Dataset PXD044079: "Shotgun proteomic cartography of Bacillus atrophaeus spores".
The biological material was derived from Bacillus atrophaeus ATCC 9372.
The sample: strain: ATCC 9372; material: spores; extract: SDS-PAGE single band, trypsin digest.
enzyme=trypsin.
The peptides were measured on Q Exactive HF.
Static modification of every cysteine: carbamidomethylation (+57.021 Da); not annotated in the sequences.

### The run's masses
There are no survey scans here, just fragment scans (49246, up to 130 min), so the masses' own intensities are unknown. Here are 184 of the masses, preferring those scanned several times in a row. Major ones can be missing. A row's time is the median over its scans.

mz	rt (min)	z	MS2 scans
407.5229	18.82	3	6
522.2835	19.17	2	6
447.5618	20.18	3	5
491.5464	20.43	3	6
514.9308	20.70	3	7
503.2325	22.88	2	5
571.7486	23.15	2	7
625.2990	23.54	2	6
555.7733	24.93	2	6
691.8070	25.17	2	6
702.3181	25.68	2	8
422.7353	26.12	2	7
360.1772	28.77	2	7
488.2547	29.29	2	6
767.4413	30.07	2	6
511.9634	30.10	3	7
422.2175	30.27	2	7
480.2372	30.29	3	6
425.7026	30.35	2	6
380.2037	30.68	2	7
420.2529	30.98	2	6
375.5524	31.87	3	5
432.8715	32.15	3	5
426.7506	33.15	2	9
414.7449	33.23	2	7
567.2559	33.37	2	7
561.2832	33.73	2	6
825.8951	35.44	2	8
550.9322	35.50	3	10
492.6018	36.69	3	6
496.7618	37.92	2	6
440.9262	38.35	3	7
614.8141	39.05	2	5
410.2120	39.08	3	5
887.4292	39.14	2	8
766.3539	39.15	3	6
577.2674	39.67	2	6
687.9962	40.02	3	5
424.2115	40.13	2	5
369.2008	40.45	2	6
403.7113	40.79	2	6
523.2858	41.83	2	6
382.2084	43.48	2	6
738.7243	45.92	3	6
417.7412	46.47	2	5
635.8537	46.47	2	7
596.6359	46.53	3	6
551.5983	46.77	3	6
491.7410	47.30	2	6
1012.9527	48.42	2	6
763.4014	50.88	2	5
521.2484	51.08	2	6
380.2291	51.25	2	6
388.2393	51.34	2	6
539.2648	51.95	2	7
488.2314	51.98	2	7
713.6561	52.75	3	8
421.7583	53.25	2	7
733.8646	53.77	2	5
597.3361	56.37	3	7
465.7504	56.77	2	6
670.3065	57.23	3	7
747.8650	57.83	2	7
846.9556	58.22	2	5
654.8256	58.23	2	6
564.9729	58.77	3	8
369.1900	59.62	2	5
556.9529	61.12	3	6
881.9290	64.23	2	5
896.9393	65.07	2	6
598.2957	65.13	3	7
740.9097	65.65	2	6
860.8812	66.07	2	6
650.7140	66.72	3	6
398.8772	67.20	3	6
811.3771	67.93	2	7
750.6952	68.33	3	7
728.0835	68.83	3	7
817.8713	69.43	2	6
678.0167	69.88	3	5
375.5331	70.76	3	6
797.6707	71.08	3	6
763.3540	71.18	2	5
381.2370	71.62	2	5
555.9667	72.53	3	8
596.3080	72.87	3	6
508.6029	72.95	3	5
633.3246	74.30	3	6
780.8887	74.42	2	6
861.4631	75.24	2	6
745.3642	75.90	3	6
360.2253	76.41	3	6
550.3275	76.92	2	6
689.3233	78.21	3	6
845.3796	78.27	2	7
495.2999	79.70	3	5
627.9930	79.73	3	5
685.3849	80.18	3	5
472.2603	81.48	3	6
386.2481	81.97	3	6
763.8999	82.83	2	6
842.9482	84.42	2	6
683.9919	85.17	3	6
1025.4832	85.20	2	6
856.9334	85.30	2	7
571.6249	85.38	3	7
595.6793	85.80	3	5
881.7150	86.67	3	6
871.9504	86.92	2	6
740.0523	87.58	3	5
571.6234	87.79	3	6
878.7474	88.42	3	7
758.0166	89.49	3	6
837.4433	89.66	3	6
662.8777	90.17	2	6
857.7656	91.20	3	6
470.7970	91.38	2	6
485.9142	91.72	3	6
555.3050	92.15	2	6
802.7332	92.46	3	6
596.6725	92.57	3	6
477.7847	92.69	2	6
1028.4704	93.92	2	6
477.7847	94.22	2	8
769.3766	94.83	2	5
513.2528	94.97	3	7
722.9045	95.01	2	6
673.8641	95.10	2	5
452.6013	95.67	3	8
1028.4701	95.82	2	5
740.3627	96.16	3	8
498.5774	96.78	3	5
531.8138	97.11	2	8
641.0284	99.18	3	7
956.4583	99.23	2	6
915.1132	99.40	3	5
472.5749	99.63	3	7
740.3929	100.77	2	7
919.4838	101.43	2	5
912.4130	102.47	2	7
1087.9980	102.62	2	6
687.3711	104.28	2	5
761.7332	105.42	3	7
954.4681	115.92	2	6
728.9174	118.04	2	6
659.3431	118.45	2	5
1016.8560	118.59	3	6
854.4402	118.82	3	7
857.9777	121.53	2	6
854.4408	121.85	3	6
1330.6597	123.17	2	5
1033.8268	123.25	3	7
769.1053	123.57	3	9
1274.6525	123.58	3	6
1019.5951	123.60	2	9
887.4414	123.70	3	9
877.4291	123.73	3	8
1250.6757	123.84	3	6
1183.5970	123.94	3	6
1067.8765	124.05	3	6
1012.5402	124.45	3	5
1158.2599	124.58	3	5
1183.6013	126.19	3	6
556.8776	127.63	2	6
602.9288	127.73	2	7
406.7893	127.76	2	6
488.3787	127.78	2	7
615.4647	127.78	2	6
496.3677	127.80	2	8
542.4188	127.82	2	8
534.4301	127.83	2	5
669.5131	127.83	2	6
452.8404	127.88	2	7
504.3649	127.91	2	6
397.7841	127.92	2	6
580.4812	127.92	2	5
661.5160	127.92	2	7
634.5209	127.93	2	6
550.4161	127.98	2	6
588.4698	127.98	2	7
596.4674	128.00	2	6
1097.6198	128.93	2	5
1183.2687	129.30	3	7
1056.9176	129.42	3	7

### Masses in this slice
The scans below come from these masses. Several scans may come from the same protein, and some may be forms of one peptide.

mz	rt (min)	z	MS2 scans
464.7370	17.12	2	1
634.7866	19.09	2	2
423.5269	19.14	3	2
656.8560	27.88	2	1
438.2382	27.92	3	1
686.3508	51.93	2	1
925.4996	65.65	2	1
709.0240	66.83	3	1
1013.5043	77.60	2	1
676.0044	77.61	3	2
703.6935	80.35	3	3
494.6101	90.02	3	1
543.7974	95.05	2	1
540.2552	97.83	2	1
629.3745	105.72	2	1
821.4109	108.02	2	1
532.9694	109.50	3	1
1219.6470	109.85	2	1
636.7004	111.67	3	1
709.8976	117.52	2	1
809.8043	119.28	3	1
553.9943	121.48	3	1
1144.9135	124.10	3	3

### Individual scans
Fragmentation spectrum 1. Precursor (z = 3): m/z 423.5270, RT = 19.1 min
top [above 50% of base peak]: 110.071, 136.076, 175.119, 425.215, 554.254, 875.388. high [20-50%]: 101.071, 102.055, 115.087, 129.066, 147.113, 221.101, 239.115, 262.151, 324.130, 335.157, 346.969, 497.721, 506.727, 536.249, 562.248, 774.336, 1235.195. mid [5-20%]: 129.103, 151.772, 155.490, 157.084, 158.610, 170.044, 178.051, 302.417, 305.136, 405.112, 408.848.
What each peak is: 136.076 -> imm. Y, 425.215 -> y3, 554.254 -> y4, 110.071 -> imm. H, 175.119 -> y1, 875.388 -> y7, 262.151 -> y2, 774.336 -> y6, 497.721 -> y8-H2O 2+, 102.055 -> imm. E, 536.249 -> y4-H2O, 506.727 -> y8 2+, 129.066 -> b2, 239.115 -> b3-H2O, 562.248 -> y9-NH3 2+, 101.071 -> a2
Candidate: AGQHTGYEYSR
P(correct): 99%

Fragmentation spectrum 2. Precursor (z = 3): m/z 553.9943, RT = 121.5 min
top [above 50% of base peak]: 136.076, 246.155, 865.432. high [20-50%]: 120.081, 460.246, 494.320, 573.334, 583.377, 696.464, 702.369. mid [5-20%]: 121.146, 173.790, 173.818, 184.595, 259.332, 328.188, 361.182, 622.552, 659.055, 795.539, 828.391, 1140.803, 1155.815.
What each peak is: 246.155 -> y2, 136.076 -> imm. Y, 865.432 -> y7, 573.334 -> y5, 460.246 -> y4, 696.464 -> b6, 583.377 -> b5, 702.369 -> y6, 361.182 -> y3, 328.188 -> internal-DIV, 795.539 -> b7
Candidate: LKLIDIVYELVDAR
P(correct): 99%

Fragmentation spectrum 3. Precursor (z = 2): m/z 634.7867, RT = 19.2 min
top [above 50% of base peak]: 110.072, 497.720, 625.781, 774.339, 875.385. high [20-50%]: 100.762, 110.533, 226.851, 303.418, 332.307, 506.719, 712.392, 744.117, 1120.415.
Same neutral mass as scan 1, in a different charge state and at about the same time. Shared peaks include scan 1's y6, y7 and y8 2+.
What each peak is: 774.339 -> y6, 875.385 -> y7, 497.720 -> y8-H2O 2+, 625.781 -> parent-H2O 2+, 110.072 -> imm. H, 506.719 -> y8 2+
Candidate: AGQHTGYEYSR
P(correct): 90%

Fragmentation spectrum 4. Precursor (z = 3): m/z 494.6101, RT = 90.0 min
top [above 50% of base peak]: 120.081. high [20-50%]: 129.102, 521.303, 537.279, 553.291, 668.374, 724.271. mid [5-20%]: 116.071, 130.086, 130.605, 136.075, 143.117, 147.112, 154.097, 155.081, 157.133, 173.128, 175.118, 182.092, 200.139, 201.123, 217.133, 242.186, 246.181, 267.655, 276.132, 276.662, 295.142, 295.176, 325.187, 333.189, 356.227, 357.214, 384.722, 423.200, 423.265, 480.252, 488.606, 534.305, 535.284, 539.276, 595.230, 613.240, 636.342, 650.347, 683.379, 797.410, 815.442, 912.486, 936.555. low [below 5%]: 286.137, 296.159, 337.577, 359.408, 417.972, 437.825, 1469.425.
What each peak is: 120.081 -> imm. F, 668.374 -> y5, 129.102 -> y1-H2O, 521.303 -> y4, 553.291 -> b5-NH3, 147.112 -> y1, 650.347 -> b6-NH3, 130.086 -> y1-NH3, 423.200 -> internal-FFQ, 912.486 -> y7, 325.187 -> b6-H2O 2+, 276.132 -> internal-FQ, 246.181 -> y2, 182.092 -> b2-H2O, 488.606 -> parent-H2O 3+, 815.442 -> y6, 295.176 -> b3-H2O, 797.410 -> b7-NH3, 357.214 -> y3-NH3, 295.142 -> internal-FF, 276.662 -> b5-H2O 2+, 356.227 -> y3-H2O, 242.186 -> internal-IK, 423.265 -> b4-H2O, 296.159 -> b3-NH3
Candidate: QAIKEPFFFQVK
P(correct): 99%

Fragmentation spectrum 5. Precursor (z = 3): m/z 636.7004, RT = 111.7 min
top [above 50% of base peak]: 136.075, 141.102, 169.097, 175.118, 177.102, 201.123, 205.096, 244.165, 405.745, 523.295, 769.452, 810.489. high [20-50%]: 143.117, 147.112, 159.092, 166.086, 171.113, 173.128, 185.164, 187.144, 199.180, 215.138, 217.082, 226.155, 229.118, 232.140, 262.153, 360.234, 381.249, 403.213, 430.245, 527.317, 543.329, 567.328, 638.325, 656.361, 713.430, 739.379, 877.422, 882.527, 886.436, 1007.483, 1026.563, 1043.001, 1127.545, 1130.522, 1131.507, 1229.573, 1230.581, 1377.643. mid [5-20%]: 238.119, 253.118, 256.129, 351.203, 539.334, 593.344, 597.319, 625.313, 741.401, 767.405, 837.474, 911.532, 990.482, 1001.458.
What each peak is: 810.489 -> y7, 244.165 -> y2, 769.452 -> b7, 405.745 -> y7 2+, 430.245 -> y3, 147.112 -> y1, 656.361 -> b6, 1026.563 -> y9, 713.430 -> y6, 226.155 -> y2-H2O, 527.317 -> b5, 543.329 -> y4, 567.328 -> internal-PGILW, 882.527 -> b8, 159.092 -> imm. W, 381.249 -> internal-PGIL, 238.119 -> internal-TPG-H2O, 911.532 -> y8, 256.129 -> internal-TPG
Candidate: VGKELELLDTPGILWPK
P(correct): 99%

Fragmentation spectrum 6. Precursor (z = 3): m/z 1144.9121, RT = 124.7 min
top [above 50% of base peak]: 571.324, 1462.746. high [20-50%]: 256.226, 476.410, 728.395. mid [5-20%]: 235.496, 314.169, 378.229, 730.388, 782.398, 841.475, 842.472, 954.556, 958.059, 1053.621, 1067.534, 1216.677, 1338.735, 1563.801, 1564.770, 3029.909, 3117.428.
What each peak is: -
Candidate: no reliable match

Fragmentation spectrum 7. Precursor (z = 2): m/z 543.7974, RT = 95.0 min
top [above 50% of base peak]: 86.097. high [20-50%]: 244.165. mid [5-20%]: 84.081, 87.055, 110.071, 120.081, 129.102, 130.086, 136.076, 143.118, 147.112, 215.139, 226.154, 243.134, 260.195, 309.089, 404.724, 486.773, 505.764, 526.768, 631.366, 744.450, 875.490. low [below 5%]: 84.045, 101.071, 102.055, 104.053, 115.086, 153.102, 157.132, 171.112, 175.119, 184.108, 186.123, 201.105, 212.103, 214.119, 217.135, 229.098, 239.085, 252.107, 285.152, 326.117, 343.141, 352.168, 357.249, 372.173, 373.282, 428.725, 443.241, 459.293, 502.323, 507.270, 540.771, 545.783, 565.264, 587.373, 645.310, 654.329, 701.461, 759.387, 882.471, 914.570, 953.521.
What each peak is: 86.097 -> imm. L/I, 147.112 -> y1, 215.139 -> internal-IE-CO, 129.102 -> y1-H2O, 744.450 -> y6, 631.366 -> y5, 84.081 -> imm. K-NH3, 243.134 -> internal-IE, 486.773 -> y8 2+, 875.490 -> y7, 260.195 -> y2, 130.086 -> y1-NH3, 87.055 -> a1, 184.108 -> a2, 229.098 -> internal-PM, 104.053 -> imm. M, 326.117 -> b3-NH3, 102.055 -> imm. E, 201.105 -> internal-PM-CO, 502.323 -> y4, 84.045 -> imm. E-H2O, 373.282 -> y3, 343.141 -> b3, 212.103 -> b2
Candidate: NPMIEEILK
P(correct): 99%

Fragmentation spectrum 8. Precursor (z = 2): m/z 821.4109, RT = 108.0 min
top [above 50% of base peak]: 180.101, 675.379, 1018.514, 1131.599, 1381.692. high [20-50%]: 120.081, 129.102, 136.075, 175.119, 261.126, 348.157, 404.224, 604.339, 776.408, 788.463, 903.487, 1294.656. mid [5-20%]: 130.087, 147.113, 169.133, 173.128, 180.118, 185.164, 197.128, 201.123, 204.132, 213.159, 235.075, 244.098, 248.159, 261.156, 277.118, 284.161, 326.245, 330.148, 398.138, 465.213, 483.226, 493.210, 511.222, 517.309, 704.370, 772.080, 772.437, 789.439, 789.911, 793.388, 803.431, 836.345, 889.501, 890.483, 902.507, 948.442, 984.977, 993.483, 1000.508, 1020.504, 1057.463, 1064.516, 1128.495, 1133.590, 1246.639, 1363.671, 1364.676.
What each peak is: 1018.514 -> y10, 1381.692 -> y13, 1131.599 -> y11, 675.379 -> y7, 261.126 -> b2, 903.487 -> y9, 788.463 -> y8, 404.224 -> y4, 604.339 -> y6, 136.075 -> imm. Y, 175.119 -> y1, 348.157 -> b3, 1294.656 -> y12, 330.148 -> b3-H2O, 493.210 -> b4-H2O, 483.226 -> a4, 197.128 -> b2-CH4SO, 511.222 -> b4, 201.123 -> internal-SI, 398.138 -> internal-M(+15.99)SY, 1364.676 -> y13-NH3, 1363.671 -> y13-H2O, 173.128 -> internal-SI-CO, 836.345 -> b7-H2O, 235.075 -> internal-M(+15.99)S, 284.161 -> b3-CH4SO, 1000.508 -> y10-H2O, 517.309 -> y5
Candidate: LM(+15.99)SYIDDIASISAAR
P(correct): 99%

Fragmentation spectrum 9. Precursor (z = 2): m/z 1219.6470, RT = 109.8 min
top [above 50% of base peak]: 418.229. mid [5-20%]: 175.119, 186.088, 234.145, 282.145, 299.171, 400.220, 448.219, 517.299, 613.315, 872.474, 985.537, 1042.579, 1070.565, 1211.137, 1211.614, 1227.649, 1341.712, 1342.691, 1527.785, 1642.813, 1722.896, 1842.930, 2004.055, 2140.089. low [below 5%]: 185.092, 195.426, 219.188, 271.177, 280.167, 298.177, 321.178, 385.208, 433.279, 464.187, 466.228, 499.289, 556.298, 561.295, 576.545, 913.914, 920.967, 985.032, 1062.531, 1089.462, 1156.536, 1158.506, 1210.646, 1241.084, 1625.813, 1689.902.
What each peak is: 418.229 -> y4, 517.299 -> y5, 1341.712 -> y13, 299.171 -> b3, 1527.785 -> y15, 1642.813 -> y16, 1042.579 -> y10, 1842.930 -> y18, 2140.089 -> y21, 1211.137 -> parent-NH3 2+, 613.315 -> internal-PSLSID, 1227.649 -> y12, 1070.565 -> y21 2+, 872.474 -> y8, 282.145 -> b3-NH3, 1211.614 -> b12, 186.088 -> b2, 400.220 -> y4-H2O, 234.145 -> y2, 2004.055 -> b20-NH3, 1210.646 -> parent-H2O 2+, 1625.813 -> y16-NH3, 499.289 -> y5-H2O, 321.178 -> y3, 385.208 -> internal-PSLS, 466.228 -> b5-NH3, 271.177 -> a3, 185.092 -> internal-PS, 298.177 -> internal-IPS
Candidate: QGIPSLSIDSVNGQGLNQIVPSSK
P(correct): 99%

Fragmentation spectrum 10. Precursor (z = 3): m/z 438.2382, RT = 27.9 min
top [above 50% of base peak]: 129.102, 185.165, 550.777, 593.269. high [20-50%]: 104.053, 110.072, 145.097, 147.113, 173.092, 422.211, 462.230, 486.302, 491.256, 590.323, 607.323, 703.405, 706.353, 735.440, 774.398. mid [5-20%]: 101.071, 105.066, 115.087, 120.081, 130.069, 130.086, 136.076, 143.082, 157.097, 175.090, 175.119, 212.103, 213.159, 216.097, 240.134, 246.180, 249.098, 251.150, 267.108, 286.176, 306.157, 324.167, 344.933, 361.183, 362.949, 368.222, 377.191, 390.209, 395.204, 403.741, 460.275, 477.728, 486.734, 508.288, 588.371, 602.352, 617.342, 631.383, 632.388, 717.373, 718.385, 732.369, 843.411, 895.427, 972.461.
What each peak is: 185.165 -> a2, 593.269 -> y5, 550.777 -> y9 2+, 590.323 -> b5-NH3, 104.053 -> imm. M, 706.353 -> y6, 462.230 -> y4, 422.211 -> y7 2+, 703.405 -> b6-NH3, 607.323 -> y10 2+, 110.072 -> imm. H, 972.461 -> y8, 843.411 -> y7, 175.119 -> y1, 508.288 -> internal-IKEH, 213.159 -> b2, 361.183 -> y3, 251.150 -> internal-HL, 395.204 -> internal-KEH, 477.728 -> y8-H2O 2+, 486.734 -> y8 2+, 267.108 -> internal-EH, 377.191 -> internal-KEH-H2O, 249.098 -> internal-EH-H2O
Candidate: VIKEHLMTGER
P(correct): 99%
Probably mixed in: MASQYDMPNKK [z=3] - 147.113 -> y1, 486.302 -> y4, 617.342 -> y5, 732.369 -> y6, 895.427 -> y7

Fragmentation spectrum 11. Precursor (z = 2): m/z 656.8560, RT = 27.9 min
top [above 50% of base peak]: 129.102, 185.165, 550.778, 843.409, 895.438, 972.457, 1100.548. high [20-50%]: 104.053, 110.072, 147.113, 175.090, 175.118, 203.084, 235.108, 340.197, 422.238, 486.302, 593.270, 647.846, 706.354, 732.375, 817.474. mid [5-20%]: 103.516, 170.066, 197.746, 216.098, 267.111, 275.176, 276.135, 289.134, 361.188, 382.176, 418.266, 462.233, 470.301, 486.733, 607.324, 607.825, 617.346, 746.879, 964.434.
The same neutral mass as scan 10, in a different charge state and at about the same time. Shared peaks include that scan's y4, y5, y6, y7, y8, y8 2+, y9 2+ and y10 2+.
What each peak is: 550.778 -> y9 2+, 972.457 -> y8, 843.409 -> y7, 1100.548 -> y9, 185.165 -> a2, 706.354 -> y6, 593.270 -> y5, 647.846 -> parent-H2O 2+, 175.118 -> y1, 110.072 -> imm. H, 104.053 -> imm. M, 607.825 -> y10 2+ 13C, 470.301 -> b4, 462.233 -> y4, 607.324 -> y10 2+, 267.111 -> internal-EH, 361.188 -> y3, 486.733 -> y8 2+
Candidate: VIKEHLMTGER
P(correct): 99%
Probably mixed in: MASQYDMPNKK [z=2] - 147.113 -> y1, 203.084 -> b2, 486.302 -> y4, 617.346 -> y5, 732.375 -> y6, 895.438 -> y7

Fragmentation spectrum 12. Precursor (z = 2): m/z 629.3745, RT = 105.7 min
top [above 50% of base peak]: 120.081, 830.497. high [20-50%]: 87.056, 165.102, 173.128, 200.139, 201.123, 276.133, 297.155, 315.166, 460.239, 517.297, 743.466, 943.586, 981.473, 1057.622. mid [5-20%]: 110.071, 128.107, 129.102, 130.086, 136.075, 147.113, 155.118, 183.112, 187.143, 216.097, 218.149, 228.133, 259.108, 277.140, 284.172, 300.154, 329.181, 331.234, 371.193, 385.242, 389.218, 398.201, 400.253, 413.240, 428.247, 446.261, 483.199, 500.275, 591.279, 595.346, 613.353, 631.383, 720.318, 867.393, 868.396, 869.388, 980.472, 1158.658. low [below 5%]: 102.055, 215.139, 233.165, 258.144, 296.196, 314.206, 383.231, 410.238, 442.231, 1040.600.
What each peak is: 830.497 -> y8, 173.128 -> a2, 297.155 -> b3-H2O, 201.123 -> b2, 315.166 -> b3, 743.466 -> y7, 200.139 -> y2-H2O, 1057.622 -> y10, 517.297 -> y5, 943.586 -> y9, 87.056 -> imm. N, 129.102 -> y1-H2O, 216.097 -> internal-TN, 446.261 -> y4, 331.234 -> y3, 300.154 -> internal-IAD, 228.133 -> internal-NL, 218.149 -> y2, 183.112 -> b2-H2O, 147.113 -> y1, 500.275 -> y5-NH3, 400.253 -> a4, 428.247 -> b4, 329.181 -> internal-TNL, 371.193 -> internal-ADIA, 385.242 -> internal-SLIA, 413.240 -> internal-LIAD, 130.086 -> y1-NH3, 613.353 -> y6-NH3, 1040.600 -> b10, 314.206 -> y3-NH3, 410.238 -> b4-H2O
Candidate: VTNLSLIADIAK
P(correct): 99%
Probably mixed in: FQLFEMPSEK [z=2] - 276.133 -> b2, 389.218 -> b3, 460.239 -> y4, 591.279 -> y5, 720.318 -> y6, 867.393 -> y7, 980.472 -> y8

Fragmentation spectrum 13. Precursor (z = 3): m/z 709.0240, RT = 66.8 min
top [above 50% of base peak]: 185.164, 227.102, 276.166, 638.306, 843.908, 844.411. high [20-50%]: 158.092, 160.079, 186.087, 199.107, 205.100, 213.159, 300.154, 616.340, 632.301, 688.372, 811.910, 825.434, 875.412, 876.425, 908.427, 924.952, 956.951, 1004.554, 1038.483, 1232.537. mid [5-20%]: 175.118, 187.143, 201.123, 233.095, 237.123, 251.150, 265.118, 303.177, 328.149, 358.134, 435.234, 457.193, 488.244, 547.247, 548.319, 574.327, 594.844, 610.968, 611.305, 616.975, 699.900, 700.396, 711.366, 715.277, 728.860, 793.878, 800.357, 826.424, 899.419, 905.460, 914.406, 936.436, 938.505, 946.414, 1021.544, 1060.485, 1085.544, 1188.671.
What each peak is: 638.306 -> y16 3+, 843.908 -> y14 2+, 185.164 -> a2, 688.372 -> y6, 956.951 -> y16 2+, 158.092 -> y1-NH3, 924.952 -> y16-CH4SO 2+, 825.434 -> y7, 876.425 -> y15-CH4SO 2+, 811.910 -> y14-CH4SO 2+, 908.427 -> y15 2+, 213.159 -> b2, 938.505 -> y8, 175.118 -> y1, 328.149 -> internal-PET, 728.860 -> y12 2+, 1021.544 -> y9-CH4SO, 574.327 -> y5, 715.277 -> internal-PETEEE, 1085.544 -> y9, 303.177 -> y2, 899.419 -> y15-H2O 2+, 457.193 -> internal-PETE
Candidate: IVPETEEEIM(+15.99)LHNTAVQR
P(correct): 99%
Probably mixed in: NAGDSEPTVHIYD [z=2] - 186.087 -> b2, 358.134 -> b4, 547.247 -> y4, 844.411 -> y7, 1060.485 -> y9, 1232.537 -> y11

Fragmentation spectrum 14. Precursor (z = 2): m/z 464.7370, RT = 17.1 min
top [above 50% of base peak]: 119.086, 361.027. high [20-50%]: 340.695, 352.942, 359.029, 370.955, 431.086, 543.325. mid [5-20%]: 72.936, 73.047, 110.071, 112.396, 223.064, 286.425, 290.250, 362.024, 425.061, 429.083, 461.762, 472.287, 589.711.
What each peak is: 340.695 -> y6 2+, 543.325 -> y5, 110.071 -> imm. H, 472.287 -> y4
Candidate: M(+15.99)THASIPR
P(correct): 90%

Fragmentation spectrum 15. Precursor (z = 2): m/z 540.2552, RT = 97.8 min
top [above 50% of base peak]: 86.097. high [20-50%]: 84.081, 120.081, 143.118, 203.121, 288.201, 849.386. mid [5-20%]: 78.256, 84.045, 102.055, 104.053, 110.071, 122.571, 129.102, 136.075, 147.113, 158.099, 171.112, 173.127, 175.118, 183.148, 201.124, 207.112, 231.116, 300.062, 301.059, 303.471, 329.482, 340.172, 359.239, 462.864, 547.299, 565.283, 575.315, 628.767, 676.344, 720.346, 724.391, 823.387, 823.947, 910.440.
What each peak is: 86.097 -> imm. L/I, 203.121 -> a2, 288.201 -> y2, 849.386 -> y6, 104.053 -> imm. M, 175.118 -> y1, 720.346 -> y5, 231.116 -> b2, 84.045 -> imm. E-H2O, 102.055 -> imm. E
Candidate: MVEMWDLR
P(correct): 98%

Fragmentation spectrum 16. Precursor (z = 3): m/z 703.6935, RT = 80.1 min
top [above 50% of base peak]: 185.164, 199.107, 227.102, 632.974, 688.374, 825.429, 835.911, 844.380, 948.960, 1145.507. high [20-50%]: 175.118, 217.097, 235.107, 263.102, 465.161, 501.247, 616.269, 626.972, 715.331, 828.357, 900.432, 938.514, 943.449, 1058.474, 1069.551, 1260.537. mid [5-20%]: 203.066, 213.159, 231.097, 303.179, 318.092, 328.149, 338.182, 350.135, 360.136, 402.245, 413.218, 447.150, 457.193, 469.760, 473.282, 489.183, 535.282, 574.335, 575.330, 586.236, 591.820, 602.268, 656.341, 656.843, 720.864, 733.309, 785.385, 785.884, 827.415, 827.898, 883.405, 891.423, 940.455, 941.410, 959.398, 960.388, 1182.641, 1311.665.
Against scan 13, this peptide measures about 15.99 Da lighter. Recurring here: scan 13's b2, y1, y2, y5, y6, y7 and y8. Shifted by that mass, divided by the ion's charge: scan 13's y9 to 1069.551, y12 2+ to 720.864, y14 2+ to 835.911, y15 2+ to 900.432, y16 2+ to 948.960.
What each peak is: 835.911 -> y14 2+, 185.164 -> a2, 632.974 -> y16 3+, 948.960 -> y16 2+, 825.429 -> y7, 199.107 -> internal-PE-CO, 688.374 -> y6, 227.102 -> internal-PE, 1069.551 -> y9, 938.514 -> y8, 900.432 -> y15 2+, 175.118 -> y1, 213.159 -> b2, 413.218 -> y7 2+, 720.864 -> y12 2+, 328.149 -> internal-PET, 574.335 -> y5, 1182.641 -> y10, 785.884 -> y13 2+ 13C, 891.423 -> y15-H2O 2+, 473.282 -> y4, 785.385 -> y13 2+, 535.282 -> y9 2+, 489.183 -> internal-ETEE, 457.193 -> internal-PETE, 586.236 -> internal-PETEE, 656.843 -> y11 2+ 13C, 231.097 -> internal-ET, 591.820 -> y10 2+, 402.245 -> y3, 656.341 -> y11 2+, 303.179 -> y2, 469.760 -> y8 2+
Candidate: IVPETEEEIMLHNTAVQR
P(correct): 99%
Probably mixed in: FDSDVEVDYYR [z=2] - 263.102 -> b2, 338.182 -> y2, 350.135 -> b3, 465.161 -> b4, 501.247 -> y3, 616.269 -> y4, 844.380 -> y6, 943.449 -> y7, 1058.474 -> y8, 1145.507 -> y9, 1260.537 -> y10

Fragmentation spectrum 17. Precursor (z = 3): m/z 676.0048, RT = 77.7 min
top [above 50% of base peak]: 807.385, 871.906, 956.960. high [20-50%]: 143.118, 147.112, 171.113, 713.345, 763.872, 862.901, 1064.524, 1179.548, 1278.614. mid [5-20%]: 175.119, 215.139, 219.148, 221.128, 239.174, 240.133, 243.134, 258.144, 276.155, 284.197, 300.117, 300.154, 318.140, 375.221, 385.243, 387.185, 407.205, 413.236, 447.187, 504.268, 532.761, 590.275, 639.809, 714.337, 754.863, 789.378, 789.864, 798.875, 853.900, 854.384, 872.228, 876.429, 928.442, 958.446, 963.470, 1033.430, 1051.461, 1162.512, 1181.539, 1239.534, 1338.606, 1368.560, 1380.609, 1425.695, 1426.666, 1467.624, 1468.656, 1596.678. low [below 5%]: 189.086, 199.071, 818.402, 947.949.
What each peak is: 807.385 -> y14 2+, 871.906 -> y15 2+, 956.960 -> y17 2+, 1179.548 -> y10, 763.872 -> y13 2+, 713.345 -> y12 2+, 862.901 -> y15-H2O 2+, 1278.614 -> y11, 1064.524 -> y9, 143.118 -> a2, 171.113 -> b2, 147.112 -> y1, 276.155 -> y2, 258.144 -> y2-H2O, 284.197 -> b3, 639.809 -> y11 2+, 243.134 -> internal-IE, 532.761 -> y9 2+, 590.275 -> y10 2+, 215.139 -> internal-IE-CO, 963.470 -> y8, 1425.695 -> y12, 375.221 -> y3, 928.442 -> y16 2+, 413.236 -> b4, 300.154 -> internal-GIE, 1162.512 -> y10-NH3, 798.875 -> y14-NH3 2+, 876.429 -> y7, 504.268 -> y4, 385.243 -> a4, 754.863 -> y13-H2O 2+, 387.185 -> internal-GIES, 947.949 -> y17-H2O 2+, 189.086 -> internal-ST
Candidate: LGIESTFVDTSSREEVEK
P(correct): 99%

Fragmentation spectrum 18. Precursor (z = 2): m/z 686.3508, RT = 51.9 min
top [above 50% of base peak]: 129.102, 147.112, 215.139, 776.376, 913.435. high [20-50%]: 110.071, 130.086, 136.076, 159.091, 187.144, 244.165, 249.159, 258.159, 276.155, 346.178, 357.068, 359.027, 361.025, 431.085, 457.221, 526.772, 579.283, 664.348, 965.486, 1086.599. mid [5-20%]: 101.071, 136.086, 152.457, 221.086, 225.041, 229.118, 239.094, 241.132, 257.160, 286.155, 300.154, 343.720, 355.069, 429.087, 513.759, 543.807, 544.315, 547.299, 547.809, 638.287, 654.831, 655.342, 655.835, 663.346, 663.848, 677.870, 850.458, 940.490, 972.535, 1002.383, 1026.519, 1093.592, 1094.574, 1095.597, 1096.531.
What each peak is: 129.102 -> y1-H2O, 776.376 -> y8, 215.139 -> b2, 913.435 -> y9, 147.112 -> y1, 187.144 -> a2, 346.178 -> b3, 276.155 -> y2, 457.221 -> y9 2+, 110.071 -> imm. H, 130.086 -> y1-NH3, 579.283 -> y11 2+, 1096.531 -> b11, 1026.519 -> y10, 513.759 -> y10 2+
Candidate: TLMIHGGITGDEK
P(correct): 99%

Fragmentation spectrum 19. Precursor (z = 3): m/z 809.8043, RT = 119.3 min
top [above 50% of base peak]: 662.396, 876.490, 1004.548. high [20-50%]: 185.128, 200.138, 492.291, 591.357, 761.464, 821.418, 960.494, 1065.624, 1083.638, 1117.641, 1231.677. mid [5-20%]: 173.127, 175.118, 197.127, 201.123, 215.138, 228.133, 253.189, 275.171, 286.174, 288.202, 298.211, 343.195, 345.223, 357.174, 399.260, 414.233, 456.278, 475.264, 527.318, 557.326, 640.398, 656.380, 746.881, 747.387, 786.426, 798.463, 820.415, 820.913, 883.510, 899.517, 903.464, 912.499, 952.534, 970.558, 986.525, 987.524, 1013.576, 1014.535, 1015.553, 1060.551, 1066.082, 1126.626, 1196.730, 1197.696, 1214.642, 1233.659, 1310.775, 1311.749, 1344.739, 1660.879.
What each peak is: 876.490 -> y8, 1004.548 -> y9, 662.396 -> y6, 761.464 -> y7, 1083.638 -> b11, 492.291 -> y4, 1231.677 -> y11, 591.357 -> y5, 1117.641 -> y10, 185.128 -> b2, 1065.624 -> b11-H2O, 200.138 -> internal-IN-CO, 345.223 -> y3, 970.558 -> b10, 228.133 -> internal-IN, 527.318 -> b6, 175.118 -> y1, 1196.730 -> b12, 1310.775 -> b13, 987.524 -> y9-NH3, 173.127 -> internal-SI-CO, 298.211 -> b3, 215.138 -> internal-IT, 343.195 -> internal-AITG, 1214.642 -> y11-NH3, 640.398 -> b7, 399.260 -> b4, 883.510 -> b9, 952.534 -> b10-H2O, 288.202 -> y2, 475.264 -> y4-NH3, 201.123 -> internal-SI, 197.127 -> internal-IT-H2O, 357.174 -> internal-LQD, 286.174 -> internal-AIT, 986.525 -> y9-H2O, 456.278 -> b5
Candidate: LAITGAIKDSIINLQDVAVFGLR
P(correct): 99%

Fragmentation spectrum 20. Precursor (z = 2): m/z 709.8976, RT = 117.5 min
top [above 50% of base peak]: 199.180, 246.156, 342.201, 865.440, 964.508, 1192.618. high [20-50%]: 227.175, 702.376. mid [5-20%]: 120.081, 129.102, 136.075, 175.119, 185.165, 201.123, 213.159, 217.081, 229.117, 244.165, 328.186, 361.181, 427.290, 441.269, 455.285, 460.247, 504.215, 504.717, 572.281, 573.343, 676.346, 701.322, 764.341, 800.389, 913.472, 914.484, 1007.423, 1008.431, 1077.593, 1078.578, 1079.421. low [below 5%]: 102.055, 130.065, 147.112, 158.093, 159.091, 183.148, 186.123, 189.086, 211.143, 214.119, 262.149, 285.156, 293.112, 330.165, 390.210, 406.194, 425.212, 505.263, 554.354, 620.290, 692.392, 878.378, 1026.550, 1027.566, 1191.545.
Relative to scan 2, the neutral mass is about 241.18 Da lighter. Shared peaks include scan 2's y2, y3, y4, y6 and y7. Shifted by that mass: that scan's b5 to 342.201 (b3 here), b6 to 455.285 (b4 here), b7 to 554.354 (b5 here).
What each peak is: 865.440 -> y7, 342.201 -> b3, 199.180 -> a2, 1192.618 -> y10, 964.508 -> y8, 246.156 -> y2, 227.175 -> b2, 702.376 -> y6, 229.117 -> internal-ID, 1077.593 -> y9, 427.290 -> a4, 175.119 -> y1, 201.123 -> internal-ID-CO, 441.269 -> internal-IDIV, 455.285 -> b4, 328.186 -> internal-DIV, 361.181 -> y3, 213.159 -> internal-IV, 460.247 -> y4, 136.075 -> imm. Y, 185.165 -> internal-IV-CO, 505.263 -> internal-IVYE, 102.055 -> imm. E, 293.112 -> internal-YE, 554.354 -> b5, 406.194 -> internal-YEL, 158.093 -> y1-NH3
Candidate: LIDIVYELVDAR
P(correct): 99%

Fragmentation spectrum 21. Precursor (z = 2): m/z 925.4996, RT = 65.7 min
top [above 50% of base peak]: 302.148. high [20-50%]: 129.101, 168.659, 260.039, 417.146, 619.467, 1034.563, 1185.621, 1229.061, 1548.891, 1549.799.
What each peak is: 302.148 -> y2, 1034.563 -> b10, 1185.621 -> y11
Candidate: LKHSQALANALGTDKPW
P(correct): 60%

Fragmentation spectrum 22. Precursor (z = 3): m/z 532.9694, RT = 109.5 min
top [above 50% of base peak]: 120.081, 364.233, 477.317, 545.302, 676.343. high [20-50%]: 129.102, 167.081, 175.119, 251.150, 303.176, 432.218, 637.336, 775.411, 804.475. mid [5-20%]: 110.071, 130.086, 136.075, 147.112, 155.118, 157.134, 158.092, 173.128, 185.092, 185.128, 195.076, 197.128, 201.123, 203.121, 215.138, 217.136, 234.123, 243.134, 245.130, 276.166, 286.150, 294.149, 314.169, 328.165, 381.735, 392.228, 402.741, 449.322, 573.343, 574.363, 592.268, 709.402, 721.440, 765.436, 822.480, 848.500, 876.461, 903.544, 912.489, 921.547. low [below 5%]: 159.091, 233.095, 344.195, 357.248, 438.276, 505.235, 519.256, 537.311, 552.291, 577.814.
What each peak is: 676.343 -> y5, 545.302 -> y4, 120.081 -> imm. F, 364.233 -> b3, 477.317 -> b4, 303.176 -> y2, 432.218 -> y3, 775.411 -> y6, 251.150 -> b2, 804.475 -> b7-H2O, 175.119 -> y1, 215.138 -> internal-LE-CO, 243.134 -> internal-LE, 721.440 -> b6, 110.071 -> imm. H, 921.547 -> b8, 876.461 -> y7, 822.480 -> b7, 201.123 -> internal-TV, 286.150 -> y2-NH3, 173.128 -> internal-TV-CO, 245.130 -> internal-PF, 402.741 -> b7-H2O 2+, 449.322 -> a4, 574.363 -> b5, 903.544 -> b8-H2O, 158.092 -> y1-NH3
Candidate: LHIIPFTVMLEQR
P(correct): 99%

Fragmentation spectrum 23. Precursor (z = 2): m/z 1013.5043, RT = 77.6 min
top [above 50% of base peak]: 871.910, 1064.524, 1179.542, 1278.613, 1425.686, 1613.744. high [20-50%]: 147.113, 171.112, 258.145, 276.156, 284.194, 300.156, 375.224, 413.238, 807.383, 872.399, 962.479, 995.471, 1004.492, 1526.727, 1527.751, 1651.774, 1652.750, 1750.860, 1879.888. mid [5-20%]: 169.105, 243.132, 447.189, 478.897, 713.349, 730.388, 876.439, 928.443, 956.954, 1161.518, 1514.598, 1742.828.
The same neutral mass as scan 17, at another charge and at about the same time. The peaks in common include that scan's y10, y11, y12, y12 2+, y14 2+, y15 2+, y16 2+ and y17 2+.
What each peak is: 1425.686 -> y12, 1278.613 -> y11, 1179.542 -> y10, 1064.524 -> y9, 1613.744 -> y14, 871.910 -> y15 2+, 1526.727 -> y13, 1004.492 -> parent-H2O 2+, 276.156 -> y2, 258.145 -> y2-H2O, 1750.860 -> b16, 375.224 -> y3, 1651.774 -> b15, 807.383 -> y14 2+, 284.194 -> b3, 171.112 -> b2, 300.156 -> internal-GIE, 147.113 -> y1, 413.238 -> b4, 1879.888 -> b17, 962.479 -> b9, 928.443 -> y16 2+, 1742.828 -> y15, 956.954 -> y17 2+, 1161.518 -> y10-H2O, 730.388 -> b7-H2O, 876.439 -> y7, 713.349 -> y12 2+, 243.132 -> internal-IE
Candidate: LGIESTFVDTSSREEVEK
P(correct): 99%

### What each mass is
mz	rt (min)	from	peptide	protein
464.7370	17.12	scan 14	M(+15.99)THASIPR	Cystathionine beta-lyase (A0ABN3ZB38)
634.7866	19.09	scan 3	AGQHTGYEYSR	Cystathionine beta-lyase (A0ABN3ZB38)
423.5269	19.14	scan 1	AGQHTGYEYSR	Cystathionine beta-lyase (A0ABN3ZB38)
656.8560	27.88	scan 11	VIKEHLMTGER	YkhA (A0ABN3Z8I7)
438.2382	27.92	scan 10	VIKEHLMTGER	YkhA (A0ABN3Z8I7)
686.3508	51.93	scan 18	TLMIHGGITGDEK	Cystathionine beta-lyase (A0ABN3ZB38)
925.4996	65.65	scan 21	LKHSQALANALGTDKPW (uncertain)	YkhA (A0ABN3Z8I7), if the peptide is right
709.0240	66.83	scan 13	IVPETEEEIM(+15.99)LHNTAVQR	YkhA (A0ABN3Z8I7)
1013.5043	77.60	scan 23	LGIESTFVDTSSREEVEK	Cystathionine beta-lyase (A0ABN3ZB38)
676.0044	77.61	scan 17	LGIESTFVDTSSREEVEK	Cystathionine beta-lyase (A0ABN3ZB38)
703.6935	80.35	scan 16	IVPETEEEIMLHNTAVQR	YkhA (A0ABN3Z8I7)
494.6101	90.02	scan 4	QAIKEPFFFQVK	Acetyltransferase (A0ABM5M292)
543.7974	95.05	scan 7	NPMIEEILK	rbgA
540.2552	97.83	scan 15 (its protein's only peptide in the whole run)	MVEMWDLR	Zn(II) transporter (ATP-binding protein) (A0ABM5M476) (rests on one peptide)
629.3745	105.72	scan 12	VTNLSLIADIAK	Cystathionine beta-lyase (A0ABN3ZB38)
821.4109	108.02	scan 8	LM(+15.99)SYIDDIASISAAR	YkhA (A0ABN3Z8I7)
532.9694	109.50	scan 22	LHIIPFTVMLEQR	Acetyltransferase (A0ABM5M292)
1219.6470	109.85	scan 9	QGIPSLSIDSVNGQGLNQIVPSSK	rbgA
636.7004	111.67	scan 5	VGKELELLDTPGILWPK	rbgA
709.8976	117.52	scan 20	LIDIVYELVDAR	rbgA
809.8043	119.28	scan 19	LAITGAIKDSIINLQDVAVFGLR	rbgA
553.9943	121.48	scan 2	LKLIDIVYELVDAR	rbgA
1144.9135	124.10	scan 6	unassigned	-

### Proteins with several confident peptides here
- Scans 1, 3, 12, 14, 17, 18 and 23: 5 peptides of Cystathionine beta-lyase (BATR1942_11340, A0ABN3ZB38). These scans cover residues 5-17, 36-46, 112-129, 150-161 and 336-343 of its 379 residues.
- Scans 2, 5, 7, 9, 19 and 20: 6 peptides of Ribosome biogenesis GTPase A (rbgA, A0ABM5LW78). These scans cover residues 21-34, 41-49, 78-101, 163-179 and 189-211 of its 281 residues.
- Scans 4 and 22: 2 peptides of Acetyltransferase (BATR1942_16980, A0ABM5M292). These scans cover residues 58-70 and 293-304 of its 385 residues.
- Scans 8, 10, 11, 13 and 16: 3 peptides of YkhA (BATR1942_04200, A0ABN3Z8I7). These scans cover residues 36-50, 96-106 and 131-148 of its 172 residues. Scan 21 may belong here too.